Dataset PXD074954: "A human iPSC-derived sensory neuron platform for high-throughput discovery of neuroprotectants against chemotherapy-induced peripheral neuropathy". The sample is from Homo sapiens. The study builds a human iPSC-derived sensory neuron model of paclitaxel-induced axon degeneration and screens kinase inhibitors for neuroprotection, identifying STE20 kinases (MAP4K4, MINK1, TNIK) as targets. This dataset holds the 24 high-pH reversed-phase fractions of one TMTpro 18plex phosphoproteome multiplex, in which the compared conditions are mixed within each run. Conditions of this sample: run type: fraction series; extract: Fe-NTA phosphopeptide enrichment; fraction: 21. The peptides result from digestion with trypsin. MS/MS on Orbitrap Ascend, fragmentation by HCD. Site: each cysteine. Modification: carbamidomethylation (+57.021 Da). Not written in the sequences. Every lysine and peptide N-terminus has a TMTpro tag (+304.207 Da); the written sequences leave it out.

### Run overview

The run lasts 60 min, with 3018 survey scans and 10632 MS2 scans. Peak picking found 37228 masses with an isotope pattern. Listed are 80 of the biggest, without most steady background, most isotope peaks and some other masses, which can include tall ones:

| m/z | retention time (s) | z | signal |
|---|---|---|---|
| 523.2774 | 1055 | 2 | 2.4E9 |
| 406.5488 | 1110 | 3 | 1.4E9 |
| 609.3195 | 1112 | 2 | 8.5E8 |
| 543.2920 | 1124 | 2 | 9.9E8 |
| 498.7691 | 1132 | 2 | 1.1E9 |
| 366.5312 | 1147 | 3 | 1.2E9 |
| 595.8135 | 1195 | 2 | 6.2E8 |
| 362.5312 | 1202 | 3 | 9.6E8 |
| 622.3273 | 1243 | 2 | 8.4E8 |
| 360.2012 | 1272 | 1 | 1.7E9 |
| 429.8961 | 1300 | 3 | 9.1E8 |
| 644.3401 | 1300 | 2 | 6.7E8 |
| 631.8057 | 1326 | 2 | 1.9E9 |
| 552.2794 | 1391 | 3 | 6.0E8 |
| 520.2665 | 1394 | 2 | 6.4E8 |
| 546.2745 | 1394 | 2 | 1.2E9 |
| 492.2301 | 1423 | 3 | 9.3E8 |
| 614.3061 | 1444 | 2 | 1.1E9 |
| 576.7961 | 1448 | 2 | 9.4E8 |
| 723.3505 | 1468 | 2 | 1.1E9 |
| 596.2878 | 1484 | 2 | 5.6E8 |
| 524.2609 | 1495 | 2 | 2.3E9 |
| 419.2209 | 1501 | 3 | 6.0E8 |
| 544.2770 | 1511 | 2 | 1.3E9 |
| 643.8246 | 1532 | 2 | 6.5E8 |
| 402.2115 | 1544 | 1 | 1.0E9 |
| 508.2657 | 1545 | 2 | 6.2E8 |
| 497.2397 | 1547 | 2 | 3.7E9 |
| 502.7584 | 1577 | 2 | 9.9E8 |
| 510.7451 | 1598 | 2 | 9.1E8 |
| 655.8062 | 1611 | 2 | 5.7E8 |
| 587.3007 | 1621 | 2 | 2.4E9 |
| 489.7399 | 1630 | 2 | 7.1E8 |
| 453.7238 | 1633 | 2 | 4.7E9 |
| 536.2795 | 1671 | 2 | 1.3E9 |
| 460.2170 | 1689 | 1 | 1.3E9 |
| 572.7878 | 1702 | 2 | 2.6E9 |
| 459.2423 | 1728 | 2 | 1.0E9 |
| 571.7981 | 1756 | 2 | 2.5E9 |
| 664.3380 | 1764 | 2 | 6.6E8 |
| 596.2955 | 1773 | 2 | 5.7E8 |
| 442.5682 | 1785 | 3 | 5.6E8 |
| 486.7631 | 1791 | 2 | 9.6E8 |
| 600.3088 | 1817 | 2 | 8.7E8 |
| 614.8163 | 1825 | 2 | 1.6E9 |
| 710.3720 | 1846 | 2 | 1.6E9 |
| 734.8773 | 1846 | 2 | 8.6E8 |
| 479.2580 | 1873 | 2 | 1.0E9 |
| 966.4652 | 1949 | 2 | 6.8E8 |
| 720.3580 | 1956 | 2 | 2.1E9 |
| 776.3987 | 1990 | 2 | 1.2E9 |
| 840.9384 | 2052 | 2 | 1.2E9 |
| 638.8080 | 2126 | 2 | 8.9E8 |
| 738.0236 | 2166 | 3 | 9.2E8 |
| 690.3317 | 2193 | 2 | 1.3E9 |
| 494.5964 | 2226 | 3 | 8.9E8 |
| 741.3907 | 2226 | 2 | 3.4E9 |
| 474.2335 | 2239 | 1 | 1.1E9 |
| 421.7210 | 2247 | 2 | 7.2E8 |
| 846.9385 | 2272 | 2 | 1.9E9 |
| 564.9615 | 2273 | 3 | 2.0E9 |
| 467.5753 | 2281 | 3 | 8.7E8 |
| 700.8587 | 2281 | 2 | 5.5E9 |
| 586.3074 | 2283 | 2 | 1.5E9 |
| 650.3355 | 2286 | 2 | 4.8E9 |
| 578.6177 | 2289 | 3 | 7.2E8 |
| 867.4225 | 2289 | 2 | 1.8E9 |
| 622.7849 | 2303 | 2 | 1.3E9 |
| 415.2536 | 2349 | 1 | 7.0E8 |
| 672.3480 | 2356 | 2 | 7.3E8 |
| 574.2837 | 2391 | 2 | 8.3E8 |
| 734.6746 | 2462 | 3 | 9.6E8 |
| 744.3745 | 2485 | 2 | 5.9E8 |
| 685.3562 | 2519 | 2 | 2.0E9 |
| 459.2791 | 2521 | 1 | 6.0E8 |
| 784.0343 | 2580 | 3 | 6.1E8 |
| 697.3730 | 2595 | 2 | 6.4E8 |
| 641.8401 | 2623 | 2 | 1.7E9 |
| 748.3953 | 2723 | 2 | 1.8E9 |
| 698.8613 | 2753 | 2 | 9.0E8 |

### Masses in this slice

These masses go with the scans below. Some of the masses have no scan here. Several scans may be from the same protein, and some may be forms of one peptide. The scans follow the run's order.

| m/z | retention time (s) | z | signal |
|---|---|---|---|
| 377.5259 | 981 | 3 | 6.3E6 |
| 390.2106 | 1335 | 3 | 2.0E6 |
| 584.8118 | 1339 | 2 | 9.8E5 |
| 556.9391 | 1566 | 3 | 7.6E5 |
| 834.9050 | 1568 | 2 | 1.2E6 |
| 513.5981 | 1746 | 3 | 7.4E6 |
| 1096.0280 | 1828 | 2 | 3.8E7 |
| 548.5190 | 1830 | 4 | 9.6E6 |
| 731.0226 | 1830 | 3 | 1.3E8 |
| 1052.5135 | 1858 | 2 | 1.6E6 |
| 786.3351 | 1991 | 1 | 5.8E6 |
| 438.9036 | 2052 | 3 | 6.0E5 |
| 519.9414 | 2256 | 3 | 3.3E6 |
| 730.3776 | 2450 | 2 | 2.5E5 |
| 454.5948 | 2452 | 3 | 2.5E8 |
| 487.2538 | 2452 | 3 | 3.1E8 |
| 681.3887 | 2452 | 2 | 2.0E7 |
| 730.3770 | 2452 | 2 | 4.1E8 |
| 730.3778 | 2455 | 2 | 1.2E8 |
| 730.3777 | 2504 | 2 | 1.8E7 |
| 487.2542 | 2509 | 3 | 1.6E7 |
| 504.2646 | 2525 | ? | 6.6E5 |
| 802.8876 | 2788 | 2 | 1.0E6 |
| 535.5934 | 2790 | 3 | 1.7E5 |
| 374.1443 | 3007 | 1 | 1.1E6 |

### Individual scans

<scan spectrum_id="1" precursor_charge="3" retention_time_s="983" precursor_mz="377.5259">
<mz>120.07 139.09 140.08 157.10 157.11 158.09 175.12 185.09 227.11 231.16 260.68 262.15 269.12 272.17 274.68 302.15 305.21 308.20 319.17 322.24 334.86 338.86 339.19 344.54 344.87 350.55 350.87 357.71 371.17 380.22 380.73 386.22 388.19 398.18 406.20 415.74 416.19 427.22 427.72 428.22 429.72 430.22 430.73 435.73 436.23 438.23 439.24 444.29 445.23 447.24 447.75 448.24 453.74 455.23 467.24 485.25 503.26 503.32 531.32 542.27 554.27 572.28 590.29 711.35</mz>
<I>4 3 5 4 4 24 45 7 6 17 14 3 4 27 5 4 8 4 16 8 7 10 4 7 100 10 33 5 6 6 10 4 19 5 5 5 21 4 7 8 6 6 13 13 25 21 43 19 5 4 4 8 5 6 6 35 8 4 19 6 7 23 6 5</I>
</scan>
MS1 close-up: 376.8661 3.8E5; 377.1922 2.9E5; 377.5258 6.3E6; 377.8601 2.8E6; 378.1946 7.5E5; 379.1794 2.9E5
Labelled peaks:
- 344.87: p-H3PO4^3
- 175.12: y1
- 485.25: y5-H3PO4
- 158.09: y1-NH3
- 572.28: y6-H3PO4
- 531.32: b2-NH3
- 388.19: y4-H3PO4
- 231.16: b1^2
- 319.17: y3
- 305.21: cleaved tag
- 185.09: int SP
- 274.68: b2^2
- 357.71: b4-H3PO4^2
- 157.11: y1-H2O
- 386.22: b5-H3PO4^2
- 157.10: int SP-CO
- 302.15: y3-NH3
- 262.15: y2
Leading candidate: RSPS[Phospho]GSR (80%); else RS[Phospho]PSGSR (20%)
From: U2 snRNP-associated SURP motif-containing protein (U2SURP, O15042) (or a close relative)

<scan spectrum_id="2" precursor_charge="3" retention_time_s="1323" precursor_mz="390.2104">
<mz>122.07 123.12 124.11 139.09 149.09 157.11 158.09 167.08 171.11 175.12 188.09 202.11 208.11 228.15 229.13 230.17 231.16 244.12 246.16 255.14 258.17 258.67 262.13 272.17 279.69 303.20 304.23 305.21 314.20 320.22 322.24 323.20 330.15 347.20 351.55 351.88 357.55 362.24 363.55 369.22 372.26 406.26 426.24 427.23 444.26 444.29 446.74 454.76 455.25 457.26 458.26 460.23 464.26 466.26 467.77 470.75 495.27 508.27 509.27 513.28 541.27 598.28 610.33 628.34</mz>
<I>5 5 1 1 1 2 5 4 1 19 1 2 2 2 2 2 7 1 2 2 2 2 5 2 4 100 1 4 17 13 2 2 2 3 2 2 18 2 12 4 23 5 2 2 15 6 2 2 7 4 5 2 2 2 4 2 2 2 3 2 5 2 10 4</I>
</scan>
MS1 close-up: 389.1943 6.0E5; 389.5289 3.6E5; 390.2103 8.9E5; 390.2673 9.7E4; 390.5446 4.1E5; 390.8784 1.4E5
Labelled peaks:
- 175.12: y1
- 357.55: p-H3PO4^3
- 314.20: b3-H3PO4^2
- 444.26: y4
- 610.33: y6-H3PO4
- 231.16: b1^2
- 158.09: y1-NH3
- 305.21: cleaved tag
- 279.69: b2^2
- 347.20: y3
- 229.13: y2-NH3
- 427.23: y4-NH3
- 513.28: y5-H3PO4
- 426.24: y4-H2O
- 246.16: y2
- 157.11: y1-H2O
Leading candidate: RPS[Phospho]PTAR (99%)
From: Testis-specific gene 10 protein (TSGA10, Q9BZW7)

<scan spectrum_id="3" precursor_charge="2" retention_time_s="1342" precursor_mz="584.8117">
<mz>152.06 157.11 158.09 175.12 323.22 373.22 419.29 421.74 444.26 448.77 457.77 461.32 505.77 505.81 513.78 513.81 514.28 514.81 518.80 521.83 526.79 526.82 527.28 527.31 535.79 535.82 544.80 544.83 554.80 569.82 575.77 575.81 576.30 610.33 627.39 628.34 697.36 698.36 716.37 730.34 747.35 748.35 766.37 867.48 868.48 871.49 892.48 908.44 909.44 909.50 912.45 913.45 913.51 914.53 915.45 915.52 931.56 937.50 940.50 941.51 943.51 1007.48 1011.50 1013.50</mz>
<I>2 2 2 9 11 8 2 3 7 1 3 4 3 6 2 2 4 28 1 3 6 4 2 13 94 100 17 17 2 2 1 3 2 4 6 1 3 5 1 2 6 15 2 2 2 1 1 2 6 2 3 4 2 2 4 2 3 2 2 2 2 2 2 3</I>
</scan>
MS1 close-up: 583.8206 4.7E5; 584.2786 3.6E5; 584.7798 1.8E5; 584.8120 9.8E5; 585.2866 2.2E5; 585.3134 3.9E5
Labelled peaks:
- 535.82: p-H3PO4^2
- 175.12: y1
- 444.26: y4
- 627.39: b3-H3PO4
- 610.33: y6-H3PO4
- 461.32: b1
- 575.81: p-H2O^2
- 697.36: a3
- 158.09: y1-NH3
- 576.30: p-NH3^2
- 157.11: y1-H2O
- 448.77: b6-H3PO4^2
Leading candidate: RPS[Phospho]PTAR (90%)
From: Testis-specific gene 10 protein (TSGA10, Q9BZW7)

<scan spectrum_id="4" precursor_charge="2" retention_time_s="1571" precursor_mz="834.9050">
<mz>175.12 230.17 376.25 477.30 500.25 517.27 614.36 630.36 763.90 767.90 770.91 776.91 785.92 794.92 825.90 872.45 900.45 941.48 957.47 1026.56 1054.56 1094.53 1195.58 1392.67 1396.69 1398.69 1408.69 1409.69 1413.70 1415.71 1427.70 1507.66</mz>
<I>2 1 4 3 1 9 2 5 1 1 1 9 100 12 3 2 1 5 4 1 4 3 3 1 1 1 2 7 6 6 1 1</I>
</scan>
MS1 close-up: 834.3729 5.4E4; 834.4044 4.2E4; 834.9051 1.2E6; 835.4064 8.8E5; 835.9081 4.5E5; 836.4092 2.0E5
Labelled peaks:
- 785.92: p-H3PO4^2
- 517.27: y5
- 941.48: b7-H3PO4
- 630.36: y6
- 1054.56: b8-H3PO4
- 376.25: b1
- 957.47: y10-H3PO4
- 1195.58: y12-H3PO4
- 825.90: p-H2O^2
- 1094.53: y11-H3PO4
- 477.30: b2
- 175.12: y1
- 872.45: b6
- 614.36: b3
- 500.25: y5-NH3
- 900.45: y9-H3PO4
Leading candidate: ATHGSNS[Phospho]LPSSAR (95%)
From: Disks large homolog 5 (DLG5, Q8TDM6)

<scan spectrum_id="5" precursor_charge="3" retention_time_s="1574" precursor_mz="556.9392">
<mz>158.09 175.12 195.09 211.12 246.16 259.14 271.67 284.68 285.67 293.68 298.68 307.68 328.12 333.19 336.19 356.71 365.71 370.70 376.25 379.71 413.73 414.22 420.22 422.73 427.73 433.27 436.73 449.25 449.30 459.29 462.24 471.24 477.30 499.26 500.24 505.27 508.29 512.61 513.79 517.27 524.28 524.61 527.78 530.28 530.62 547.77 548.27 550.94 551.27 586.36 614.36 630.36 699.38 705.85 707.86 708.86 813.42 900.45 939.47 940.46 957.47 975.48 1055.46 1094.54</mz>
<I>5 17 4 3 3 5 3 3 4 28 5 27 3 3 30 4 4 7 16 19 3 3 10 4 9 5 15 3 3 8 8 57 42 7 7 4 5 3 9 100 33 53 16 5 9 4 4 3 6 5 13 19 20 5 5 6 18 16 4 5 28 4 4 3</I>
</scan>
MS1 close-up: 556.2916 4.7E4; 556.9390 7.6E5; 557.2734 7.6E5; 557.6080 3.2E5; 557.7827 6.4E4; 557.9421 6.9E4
The same neutral mass as scan 4, in a different charge state and at about the same time. Shared peaks include that scan's b1, b2, b3, y1, y5 and y6.
Labelled peaks:
- 517.27: y5
- 471.24: b7-H3PO4^2
- 524.61: p-H3PO4^3 13C
- 477.30: b2
- 524.28: p-H3PO4^3
- 336.19: b4^2
- 957.47: y10-H3PO4
- 307.68: b3^2
- 699.38: y7-H3PO4
- 630.36: y6
- 379.71: b5^2
- 813.42: y8-H3PO4
- 175.12: y1
- 900.45: y9-H3PO4
- 376.25: b1
- 527.78: b8-H3PO4^2
- 436.73: b6^2
- 614.36: b3
- 420.22: y4
- 427.73: b6-H2O^2
- 459.29: b2-H2O
- 370.70: b5-H2O^2
- 500.24: y5-NH3
- 499.26: y5-H2O
- 551.27: p-H2O^3 13C
- 158.09: y1-NH3
- 586.36: a3
- 298.68: b3-H2O^2
- 259.14: y5^2
- 195.09: int HG
- 1055.46: y10
- 548.27: y11-H3PO4^2 13C
- 547.77: y11-H3PO4^2
- 550.94: p-H2O^3
- 333.19: y3
- 1094.54: y11-H3PO4
- 449.30: a2
- 246.16: y2
Leading candidate: ATHGSNS[Phospho]LPSSAR (98%)
From: Disks large homolog 5 (DLG5, Q8TDM6)

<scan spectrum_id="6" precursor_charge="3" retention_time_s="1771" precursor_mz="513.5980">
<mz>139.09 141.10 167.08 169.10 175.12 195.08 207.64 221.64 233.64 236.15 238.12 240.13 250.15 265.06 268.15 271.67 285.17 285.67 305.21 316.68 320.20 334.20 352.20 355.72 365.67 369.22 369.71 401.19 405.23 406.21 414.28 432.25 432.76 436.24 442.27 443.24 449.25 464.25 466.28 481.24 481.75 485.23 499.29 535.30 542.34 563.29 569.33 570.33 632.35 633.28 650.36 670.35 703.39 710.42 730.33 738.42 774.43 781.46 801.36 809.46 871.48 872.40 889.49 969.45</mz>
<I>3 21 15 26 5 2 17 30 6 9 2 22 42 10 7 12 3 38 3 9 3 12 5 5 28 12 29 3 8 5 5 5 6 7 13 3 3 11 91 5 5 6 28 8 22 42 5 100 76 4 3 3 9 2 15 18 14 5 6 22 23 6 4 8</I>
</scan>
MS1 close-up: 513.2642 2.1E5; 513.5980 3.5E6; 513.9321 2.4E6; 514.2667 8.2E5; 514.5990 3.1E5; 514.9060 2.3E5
Labelled peaks:
- 570.33: b3
- 466.28: y4
- 632.35: y6-H3PO4
- 250.15: b2^2
- 285.67: b3^2
- 221.64: b1^2
- 369.71: b5^2
- 499.29: b2
- 365.67: y6^2
- 169.10: int AP
- 871.48: y9-H3PO4
- 240.13: int APA
- 542.34: a3
- 809.46: b6
- 141.10: int AP-CO
- 738.42: b5
- 730.33: y6
- 774.43: y8-H3PO4
- 442.27: b1
- 369.22: y3
- 334.20: b4^2
- 265.06: int PS[Phospho]
- 703.39: y7-H3PO4
- 316.68: y6-H3PO4^2
- 535.30: y5-H3PO4
- 969.45: y9
- 405.23: b6^2
- 268.15: y5-H3PO4^2
- 436.24: y9-H3PO4^2
- 233.64: y4^2
- 485.23: y9^2
- 872.40: y8
- 801.36: y7
- 781.46: a6
- 414.28: a1
- 352.20: y3-NH3
- 175.12: y1
- 633.28: y5
- 401.19: y7^2
- 449.25: y4-NH3
- 305.21: cleaved tag
- 710.42: a5
Leading candidate: HGAPAAPS[Phospho]PPPR (99%)
From: TBC1 domain family member 10B (TBC1D10B, Q4KMP7)

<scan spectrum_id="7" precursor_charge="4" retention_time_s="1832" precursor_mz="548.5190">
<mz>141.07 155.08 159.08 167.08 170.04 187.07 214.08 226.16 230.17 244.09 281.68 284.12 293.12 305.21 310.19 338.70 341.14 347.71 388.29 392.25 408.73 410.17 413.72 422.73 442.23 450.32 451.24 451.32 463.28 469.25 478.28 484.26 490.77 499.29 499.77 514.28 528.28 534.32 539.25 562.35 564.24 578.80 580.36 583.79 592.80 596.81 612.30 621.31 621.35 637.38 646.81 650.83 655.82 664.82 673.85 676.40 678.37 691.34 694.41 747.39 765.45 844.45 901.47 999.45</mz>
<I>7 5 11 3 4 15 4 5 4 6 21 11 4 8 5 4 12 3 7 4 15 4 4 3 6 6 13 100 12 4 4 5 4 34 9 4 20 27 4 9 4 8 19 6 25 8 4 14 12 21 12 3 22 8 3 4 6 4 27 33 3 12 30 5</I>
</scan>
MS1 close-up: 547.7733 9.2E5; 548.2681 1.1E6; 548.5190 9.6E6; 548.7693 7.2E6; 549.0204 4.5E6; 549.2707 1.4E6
Labelled peaks:
- 451.32: y1
- 747.39: b6-H3PO4
- 901.47: b8-H3PO4
- 534.32: b3
- 694.41: y4
- 281.68: y2-H2O^2
- 637.38: y3
- 580.36: y2
- 187.07: int GE
- 341.14: int GPGE
- 621.35: b4
- 463.28: b2
- 844.45: b7-H3PO4
- 284.12: int PGE
- 159.08: int AS
- 562.35: y2-H2O
- 305.21: cleaved tag
- 596.81: y10^2
- 141.07: int AS-H2O
- 244.09: int GEG
- 678.37: b5
- 310.19: y3-H2O^2
- 226.16: y1^2
- 999.45: b8
- 155.08: int PG
- 338.70: y4-H2O^2
- 676.40: y4-H2O
- 392.25: b1
- 673.85: y12^2
- 765.45: y5
- 347.71: y4^2
Leading candidate: SAASGS[Phospho]PGPGEGSAGGEK (99%)
From: Transcription intermediary factor 1-beta (TRIM28, Q13263)

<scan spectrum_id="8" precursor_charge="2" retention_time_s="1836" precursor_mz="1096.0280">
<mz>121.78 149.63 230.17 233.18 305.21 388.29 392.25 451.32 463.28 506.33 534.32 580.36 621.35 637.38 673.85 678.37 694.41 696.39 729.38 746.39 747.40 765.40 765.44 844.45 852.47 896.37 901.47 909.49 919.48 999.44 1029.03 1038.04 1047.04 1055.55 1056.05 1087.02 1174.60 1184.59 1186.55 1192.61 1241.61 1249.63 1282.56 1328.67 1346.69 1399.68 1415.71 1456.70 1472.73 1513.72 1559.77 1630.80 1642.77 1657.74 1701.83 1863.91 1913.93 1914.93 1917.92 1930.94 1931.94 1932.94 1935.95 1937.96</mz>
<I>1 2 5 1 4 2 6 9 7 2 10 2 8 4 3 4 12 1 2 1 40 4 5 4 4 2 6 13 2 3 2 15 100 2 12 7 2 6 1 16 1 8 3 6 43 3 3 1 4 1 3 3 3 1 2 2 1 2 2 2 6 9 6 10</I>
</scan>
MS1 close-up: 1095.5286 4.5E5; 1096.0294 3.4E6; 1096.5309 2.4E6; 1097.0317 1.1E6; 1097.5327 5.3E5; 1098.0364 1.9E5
The same neutral mass as scan 7, in a different charge state and at about the same time. Recurring here: scan 7's b5, b8, y1, y2, y3, y4, y5 and y12^2.
Labelled peaks:
- 1047.04: p-H3PO4^2
- 1346.69: y12
- 747.40: b6-H3PO4
- 1192.61: y10
- 909.49: y7
- 694.41: y4
- 534.32: b3
- 451.32: y1
- 621.35: b4
- 1249.63: y11
- 1087.02: p-H2O^2
- 463.28: b2
- 901.47: b8-H3PO4
- 392.25: b1
- 1184.59: b11-H3PO4
- 1328.67: y12-H2O
- 765.44: y5
- 305.21: cleaved tag
- 637.38: y3
- 1472.73: y14-H3PO4
- 678.37: b5
- 852.47: y6
- 844.45: b7-H3PO4
- 1642.77: b17-H3PO4
- 1559.77: y15-H3PO4
- 1630.80: y16-H3PO4
- 1415.71: y13-H3PO4
- 999.44: b8
- 673.85: y12^2
- 1399.68: b14-H3PO4
- 1282.56: b11
- 580.36: y2
- 1174.60: y10-H2O
- 1055.55: b10-H3PO4
- 1701.83: y17-H3PO4
- 506.33: a3
- 1456.70: b15-H3PO4
- 1513.72: b16-H3PO4
- 1241.61: b12-H3PO4
- 1657.74: y15
Leading candidate: SAASGS[Phospho]PGPGEGSAGGEK (99%)
From: Transcription intermediary factor 1-beta (TRIM28, Q13263)

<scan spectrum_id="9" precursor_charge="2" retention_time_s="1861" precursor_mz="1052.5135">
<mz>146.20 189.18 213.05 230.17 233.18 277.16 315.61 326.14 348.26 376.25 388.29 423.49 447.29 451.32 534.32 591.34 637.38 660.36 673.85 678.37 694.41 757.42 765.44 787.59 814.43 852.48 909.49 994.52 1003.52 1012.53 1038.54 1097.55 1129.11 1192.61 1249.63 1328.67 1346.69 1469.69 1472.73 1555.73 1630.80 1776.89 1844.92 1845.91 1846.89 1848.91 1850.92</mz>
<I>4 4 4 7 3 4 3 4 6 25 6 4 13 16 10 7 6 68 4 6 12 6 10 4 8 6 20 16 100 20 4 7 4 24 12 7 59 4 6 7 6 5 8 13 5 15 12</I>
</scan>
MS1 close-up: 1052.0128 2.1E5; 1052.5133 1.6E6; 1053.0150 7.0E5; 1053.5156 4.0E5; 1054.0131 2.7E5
Compared with scan 8, this peptide measures about 87.03 Da lighter. The peaks in common include scan 8's y4, y5, y6, y7, y10, y11, y12 and y12^2. Shifted by that mass: that scan's b2 to 376.25 (b1 here), b3 to 447.29 (b2 here), b4 to 534.32 (b3 here), b5 to 591.34 (b4 here).
Labelled peaks:
- 1003.52: p-H3PO4^2
- 660.36: b5-H3PO4
- 1346.69: y12
- 376.25: b1
- 1192.61: y10
- 909.49: y7
- 451.32: y1
- 447.29: b2
- 694.41: y4
- 1249.63: y11
- 534.32: b3
- 765.44: y5
- 814.43: b7-H3PO4
- 1328.67: y12-H2O
- 1555.73: b16-H3PO4
- 1097.55: b10-H3PO4
- 591.34: b4
- 348.26: a1
- 852.48: y6
- 637.38: y3
- 1630.80: y16-H3PO4
- 757.42: b6-H3PO4
- 1472.73: y14-H3PO4
- 1038.54: y8
- 673.85: y12^2
Leading candidate: AASGS[Phospho]PGPGEGSAGGEK (99%)
From: Transcription intermediary factor 1-beta (TRIM28, Q13263)

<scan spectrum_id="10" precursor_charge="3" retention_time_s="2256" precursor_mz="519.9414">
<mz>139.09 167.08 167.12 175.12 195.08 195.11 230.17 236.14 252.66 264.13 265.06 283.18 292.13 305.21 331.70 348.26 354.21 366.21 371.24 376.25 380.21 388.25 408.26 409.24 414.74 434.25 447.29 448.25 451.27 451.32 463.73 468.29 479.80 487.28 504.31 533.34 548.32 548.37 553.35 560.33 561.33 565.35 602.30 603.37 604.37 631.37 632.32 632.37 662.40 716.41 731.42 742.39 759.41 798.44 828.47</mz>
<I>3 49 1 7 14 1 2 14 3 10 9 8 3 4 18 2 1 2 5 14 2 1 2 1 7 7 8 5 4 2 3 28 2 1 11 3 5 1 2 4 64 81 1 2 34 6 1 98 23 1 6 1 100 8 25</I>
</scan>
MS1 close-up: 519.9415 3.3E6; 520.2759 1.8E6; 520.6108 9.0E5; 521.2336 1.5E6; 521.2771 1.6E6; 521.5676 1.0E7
Labelled peaks:
- 632.37: b5
- 565.35: y5
- 561.33: b4
- 604.37: a5
- 468.29: y4
- 828.47: y8-H3PO4
- 662.40: y6
- 331.70: y6^2
- 376.25: b1
- 504.31: b3
- 265.06: int PS[Phospho]
- 283.18: y5^2
- 447.29: b2
- 798.44: b7-H3PO4
- 414.74: y8-H3PO4^2
- 175.12: y1
- 731.42: y7-H3PO4
- 548.32: y5-NH3
- 371.24: y3
- 451.27: y4-NH3
- 305.21: cleaved tag
- 463.73: y8^2
- 533.34: a4
- 348.26: a1
- 366.21: y7-H3PO4^2
- 487.28: p-H3PO4^3
- 195.11: int PP
- 354.21: y3-NH3
- 167.12: int PP-CO
Leading candidate: AAGGAPS[Phospho]PPPPVR (99%)
From: TBC1 domain family member 10B (TBC1D10B, Q4KMP7)

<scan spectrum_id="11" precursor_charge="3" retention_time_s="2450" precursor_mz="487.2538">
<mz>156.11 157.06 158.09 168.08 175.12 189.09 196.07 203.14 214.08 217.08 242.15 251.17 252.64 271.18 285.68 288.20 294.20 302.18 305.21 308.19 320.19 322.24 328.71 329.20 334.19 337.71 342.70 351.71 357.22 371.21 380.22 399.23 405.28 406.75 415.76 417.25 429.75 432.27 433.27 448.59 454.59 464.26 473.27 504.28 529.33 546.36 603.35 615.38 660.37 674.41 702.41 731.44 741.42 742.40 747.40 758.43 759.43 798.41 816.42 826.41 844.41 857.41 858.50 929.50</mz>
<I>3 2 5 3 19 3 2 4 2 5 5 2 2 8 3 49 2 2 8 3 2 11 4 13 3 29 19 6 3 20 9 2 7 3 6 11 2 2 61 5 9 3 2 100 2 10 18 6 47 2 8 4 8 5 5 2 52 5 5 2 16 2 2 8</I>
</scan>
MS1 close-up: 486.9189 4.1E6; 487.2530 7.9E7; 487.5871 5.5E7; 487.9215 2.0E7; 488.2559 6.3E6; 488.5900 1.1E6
Labelled peaks:
- 504.28: y4
- 433.27: b1
- 759.43: b5-H3PO4
- 288.20: y2
- 660.37: y6
- 175.12: y1
- 603.35: y5
- 417.25: y3
- 546.36: b2
- 454.59: p-H3PO4^3
- 305.21: cleaved tag
- 929.50: y9-H3PO4
- 271.18: y2-NH3
- 702.41: b4-H3PO4
- 405.28: a1
- 615.38: b3-H3PO4
- 217.08: int SE
- 158.09: y1-NH3
- 816.42: y8-H3PO4
- 747.40: y7
- 189.09: int SE-CO
- 858.50: b6-H3PO4
- 529.33: b2-NH3
- 302.18: y5^2
- 399.23: y3-H2O
- 252.64: y4^2
- 857.41: b5
Leading candidate: QLS[Phospho]SGVSEIR (99%)
From: Heat shock protein beta-1 (HSPB1, P04792)

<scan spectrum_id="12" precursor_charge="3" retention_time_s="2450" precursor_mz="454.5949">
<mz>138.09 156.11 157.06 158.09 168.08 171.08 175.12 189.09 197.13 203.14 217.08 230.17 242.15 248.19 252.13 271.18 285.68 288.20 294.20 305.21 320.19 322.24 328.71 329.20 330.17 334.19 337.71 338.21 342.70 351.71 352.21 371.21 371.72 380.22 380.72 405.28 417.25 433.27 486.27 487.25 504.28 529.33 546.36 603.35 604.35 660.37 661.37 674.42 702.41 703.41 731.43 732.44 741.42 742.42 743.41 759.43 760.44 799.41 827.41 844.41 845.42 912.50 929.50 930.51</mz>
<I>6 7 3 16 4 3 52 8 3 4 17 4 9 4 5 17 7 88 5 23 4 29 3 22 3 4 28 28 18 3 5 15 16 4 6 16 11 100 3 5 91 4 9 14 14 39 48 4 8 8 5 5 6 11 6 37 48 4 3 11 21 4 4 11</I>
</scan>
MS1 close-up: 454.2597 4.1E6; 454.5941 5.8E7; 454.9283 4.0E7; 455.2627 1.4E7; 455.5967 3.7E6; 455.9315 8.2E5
Labelled peaks:
- 433.27: b1
- 504.28: y4
- 288.20: y2
- 175.12: y1
- 660.37: y6
- 759.43: b5
- 305.21: cleaved tag
- 271.18: y2-NH3
- 217.08: int SE
- 158.09: y1-NH3
- 405.28: a1
- 603.35: y5
- 417.25: y3
- 546.36: b2
- 189.09: int SE-CO
- 702.41: b4
- 741.42: b5-H2O
- 487.25: y4-NH3
- 731.43: a5
- 674.42: a4
- 929.50: y9
- 529.33: b2-NH3
- 486.27: y4-H2O
- 330.17: int SEI
- 157.06: int S[Dehydrated]S
Leading candidate: QLS[Dehydrated]SGVSEIR (45%); else QLSS[Dehydrated]GVSEIR (45%)
From: Heat shock protein beta-1 (HSPB1, P04792)

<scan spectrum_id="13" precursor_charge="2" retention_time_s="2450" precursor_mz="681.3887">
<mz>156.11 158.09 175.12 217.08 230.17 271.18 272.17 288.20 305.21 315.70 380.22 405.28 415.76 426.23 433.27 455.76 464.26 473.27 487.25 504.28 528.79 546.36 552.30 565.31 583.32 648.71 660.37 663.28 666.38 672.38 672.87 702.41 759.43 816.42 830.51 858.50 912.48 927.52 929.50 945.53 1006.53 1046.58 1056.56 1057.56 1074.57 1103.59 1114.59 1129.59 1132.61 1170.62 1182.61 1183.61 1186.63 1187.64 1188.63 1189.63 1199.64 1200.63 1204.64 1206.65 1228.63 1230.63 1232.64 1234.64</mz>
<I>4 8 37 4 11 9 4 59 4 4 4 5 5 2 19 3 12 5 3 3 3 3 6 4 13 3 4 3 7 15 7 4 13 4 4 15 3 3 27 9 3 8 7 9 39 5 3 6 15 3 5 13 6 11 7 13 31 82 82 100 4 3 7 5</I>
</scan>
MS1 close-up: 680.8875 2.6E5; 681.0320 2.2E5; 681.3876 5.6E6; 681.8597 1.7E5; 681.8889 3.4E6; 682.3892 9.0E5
Labelled peaks:
- 288.20: y2
- 1074.57: b8
- 175.12: y1
- 929.50: y9
- 433.27: b1
- 672.38: p-H2O^2
- 858.50: b6
- 759.43: b5
- 271.18: y2-NH3
- 945.53: b7
- 158.09: y1-NH3
- 1046.58: a8
- 1056.56: b8-H2O
- 672.87: p-NH3^2
- 405.28: a1
- 816.42: y8
- 702.41: b4
- 305.21: cleaved tag
- 660.37: y6
- 830.51: a6
- 927.52: b7-H2O
- 504.28: y4
- 912.48: y9-NH3
- 487.25: y4-NH3
- 546.36: b2
Leading candidate: QLS[Dehydrated]SGVSEIR (45%); else QLSS[Dehydrated]GVSEIR (45%)
From: Heat shock protein beta-1 (HSPB1, P04792)

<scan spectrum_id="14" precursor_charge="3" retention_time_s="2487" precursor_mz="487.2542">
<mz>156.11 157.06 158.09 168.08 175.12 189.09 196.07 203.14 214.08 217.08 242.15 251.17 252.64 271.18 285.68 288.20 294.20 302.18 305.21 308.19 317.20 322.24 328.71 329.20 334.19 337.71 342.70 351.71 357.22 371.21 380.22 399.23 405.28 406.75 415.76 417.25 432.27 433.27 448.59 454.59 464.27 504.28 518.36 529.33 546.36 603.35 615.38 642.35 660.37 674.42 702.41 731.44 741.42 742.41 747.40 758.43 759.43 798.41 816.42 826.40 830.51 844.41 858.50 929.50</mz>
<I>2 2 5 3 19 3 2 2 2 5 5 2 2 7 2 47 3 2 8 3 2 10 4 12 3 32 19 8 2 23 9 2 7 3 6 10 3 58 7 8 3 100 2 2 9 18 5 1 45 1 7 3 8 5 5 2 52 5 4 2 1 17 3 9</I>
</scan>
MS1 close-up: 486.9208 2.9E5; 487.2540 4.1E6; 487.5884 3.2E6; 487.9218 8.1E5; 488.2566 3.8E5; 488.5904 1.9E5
Same precursor as scan 11. The peaks in common include scan 11's y2, y3, y4, y4^2, y5, y5^2, y6 and y7.
Labelled peaks:
- 504.28: y4
- 433.27: b1
- 759.43: b5-H3PO4
- 288.20: y2
- 660.37: y6
- 175.12: y1
- 603.35: y5
- 417.25: y3
- 546.36: b2
- 929.50: y9-H3PO4
- 454.59: p-H3PO4^3
- 305.21: cleaved tag
- 271.18: y2-NH3
- 405.28: a1
- 702.41: b4-H3PO4
- 217.08: int SE
- 747.40: y7
- 615.38: b3-H3PO4
- 158.09: y1-NH3
- 816.42: y8-H3PO4
- 189.09: int SE-CO
- 858.50: b6-H3PO4
- 252.64: y4^2
- 529.33: b2-NH3
- 399.23: y3-H2O
- 518.36: a2
- 302.18: y5^2
- 642.35: y6-H2O
Leading candidate: QLS[Phospho]SGVSEIR (95%)
From: Heat shock protein beta-1 (HSPB1, P04792)

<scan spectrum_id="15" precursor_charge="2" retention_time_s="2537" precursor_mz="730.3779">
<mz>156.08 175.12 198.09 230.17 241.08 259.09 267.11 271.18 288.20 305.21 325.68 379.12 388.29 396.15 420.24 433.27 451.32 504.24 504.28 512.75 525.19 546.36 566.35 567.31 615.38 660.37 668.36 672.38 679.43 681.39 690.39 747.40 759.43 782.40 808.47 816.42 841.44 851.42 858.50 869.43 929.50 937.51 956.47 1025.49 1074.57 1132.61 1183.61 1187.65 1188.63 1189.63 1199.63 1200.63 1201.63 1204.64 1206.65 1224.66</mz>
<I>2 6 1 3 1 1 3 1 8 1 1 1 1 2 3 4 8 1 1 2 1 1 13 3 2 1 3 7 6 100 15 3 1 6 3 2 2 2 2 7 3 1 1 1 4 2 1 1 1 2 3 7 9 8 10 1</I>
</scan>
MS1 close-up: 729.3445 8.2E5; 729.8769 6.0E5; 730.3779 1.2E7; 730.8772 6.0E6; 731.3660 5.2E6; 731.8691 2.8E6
The same neutral mass as scan 14, at another charge. The peaks in common include that scan's b1, b2, y1, y2, y4, y6 and y7.
Labelled peaks:
- 681.39: p-H3PO4^2
- 288.20: y2
- 175.12: y1
- 1074.57: b8-H3PO4
- 433.27: b1
- 929.50: y9-H3PO4
- 747.40: y7
- 615.38: b3-H3PO4
- 858.50: b6-H3PO4
- 816.42: y8-H3PO4
- 305.21: cleaved tag
- 271.18: y2-NH3
- 1187.65: b9-H3PO4
- 660.37: y6
- 546.36: b2
- 956.47: b6
- 1025.49: b7-H2O
- 759.43: b5-H3PO4
- 504.28: y4
Leading candidate: QLS[Phospho]SGVSEIR (98%)
From: Heat shock protein beta-1 (HSPB1, P04792)

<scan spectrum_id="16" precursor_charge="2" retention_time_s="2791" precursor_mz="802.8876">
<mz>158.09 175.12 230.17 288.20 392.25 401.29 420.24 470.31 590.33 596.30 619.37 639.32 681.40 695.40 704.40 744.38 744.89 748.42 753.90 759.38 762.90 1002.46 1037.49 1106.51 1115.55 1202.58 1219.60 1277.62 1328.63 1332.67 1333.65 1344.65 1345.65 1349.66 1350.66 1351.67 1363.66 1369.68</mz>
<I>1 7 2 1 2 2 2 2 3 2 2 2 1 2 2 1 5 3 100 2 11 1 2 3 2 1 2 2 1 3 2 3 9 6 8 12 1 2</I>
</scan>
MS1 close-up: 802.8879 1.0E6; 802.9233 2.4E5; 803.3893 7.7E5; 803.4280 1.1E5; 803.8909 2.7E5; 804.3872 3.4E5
Labelled peaks:
- 753.90: p-H3PO4^2
- 175.12: y1
- 748.42: b4
- 1106.51: b7-H3PO4
- 759.38: y6-H3PO4
- 1219.60: b8-H3PO4
- 401.29: y3
- 392.25: b1
- 470.31: y4-H3PO4
- 619.37: b3
- 1115.55: y9-H3PO4
- 1037.49: b6
- 1002.46: y8-H3PO4
- 158.09: y1-NH3
- 288.20: y2
Leading candidate: SLNECES[Phospho]LLR (99%)
From: Disks large homolog 5 (DLG5, Q8TDM6)

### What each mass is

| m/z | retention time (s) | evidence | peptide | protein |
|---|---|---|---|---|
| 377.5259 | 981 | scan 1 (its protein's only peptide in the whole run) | RSPS[Phospho]GSR (site uncertain) | U2SURP (or a close relative) (rests on one peptide) |
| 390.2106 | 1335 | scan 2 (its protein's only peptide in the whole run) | RPS[Phospho]PTAR | TSGA10 (rests on one peptide) |
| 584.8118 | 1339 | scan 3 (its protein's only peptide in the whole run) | RPS[Phospho]PTAR | TSGA10 (rests on one peptide) |
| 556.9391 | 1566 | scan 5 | ATHGSNS[Phospho]LPSSAR | DLG5 |
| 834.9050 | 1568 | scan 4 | ATHGSNS[Phospho]LPSSAR | DLG5 |
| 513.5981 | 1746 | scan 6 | HGAPAAPS[Phospho]PPPR | TBC1D10B |
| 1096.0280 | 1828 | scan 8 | SAASGS[Phospho]PGPGEGSAGGEK | TRIM28 |
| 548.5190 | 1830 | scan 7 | SAASGS[Phospho]PGPGEGSAGGEK | TRIM28 |
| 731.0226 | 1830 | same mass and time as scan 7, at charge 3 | SAASGS[Phospho]PGPGEGSAGGEK | TRIM28 |
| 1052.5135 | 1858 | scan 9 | AASGS[Phospho]PGPGEGSAGGEK | TRIM28 |
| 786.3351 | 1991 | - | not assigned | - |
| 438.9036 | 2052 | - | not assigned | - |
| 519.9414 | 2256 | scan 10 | AAGGAPS[Phospho]PPPPVR | TBC1D10B |
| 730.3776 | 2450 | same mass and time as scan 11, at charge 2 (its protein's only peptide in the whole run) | QLS[Phospho]SGVSEIR | HSPB1 (rests on one peptide) |
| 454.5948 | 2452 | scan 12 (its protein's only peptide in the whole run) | QLS[Dehydrated]SGVSEIR (site uncertain) | HSPB1 (rests on one peptide) |
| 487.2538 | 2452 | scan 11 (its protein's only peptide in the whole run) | QLS[Phospho]SGVSEIR | HSPB1 (rests on one peptide) |
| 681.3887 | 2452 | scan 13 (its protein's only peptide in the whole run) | QLS[Dehydrated]SGVSEIR (site uncertain) | HSPB1 (rests on one peptide) |
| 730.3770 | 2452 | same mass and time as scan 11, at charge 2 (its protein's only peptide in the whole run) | QLS[Phospho]SGVSEIR | HSPB1 (rests on one peptide) |
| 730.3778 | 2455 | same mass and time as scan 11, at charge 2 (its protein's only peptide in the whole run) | QLS[Phospho]SGVSEIR | HSPB1 (rests on one peptide) |
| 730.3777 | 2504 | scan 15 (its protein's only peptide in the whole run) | QLS[Phospho]SGVSEIR | HSPB1 (rests on one peptide) |
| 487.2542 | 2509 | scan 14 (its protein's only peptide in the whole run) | QLS[Phospho]SGVSEIR | HSPB1 (rests on one peptide) |
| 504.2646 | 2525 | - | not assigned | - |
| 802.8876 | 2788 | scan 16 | SLNECES[Phospho]LLR | DLG5 |
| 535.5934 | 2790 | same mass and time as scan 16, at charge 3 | SLNECES[Phospho]LLR | DLG5 |
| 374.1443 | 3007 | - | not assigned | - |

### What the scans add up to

- Scans 4, 5 and 16: 2 peptides of Disks large homolog 5 (DLG5, Q8TDM6). These scans cover residues 773-782 and 1248-1260 of its 1919 residues.
- Scans 6 and 10: 2 peptides of TBC1 domain family member 10B (TBC1D10B, Q4KMP7). These scans cover residues 15-26 and 672-684 of its 808 residues.
- Scans 7, 8 and 9: 2 peptides of Transcription intermediary factor 1-beta (TRIM28, Q13263). These scans cover residues 14-31 of its 835 residues.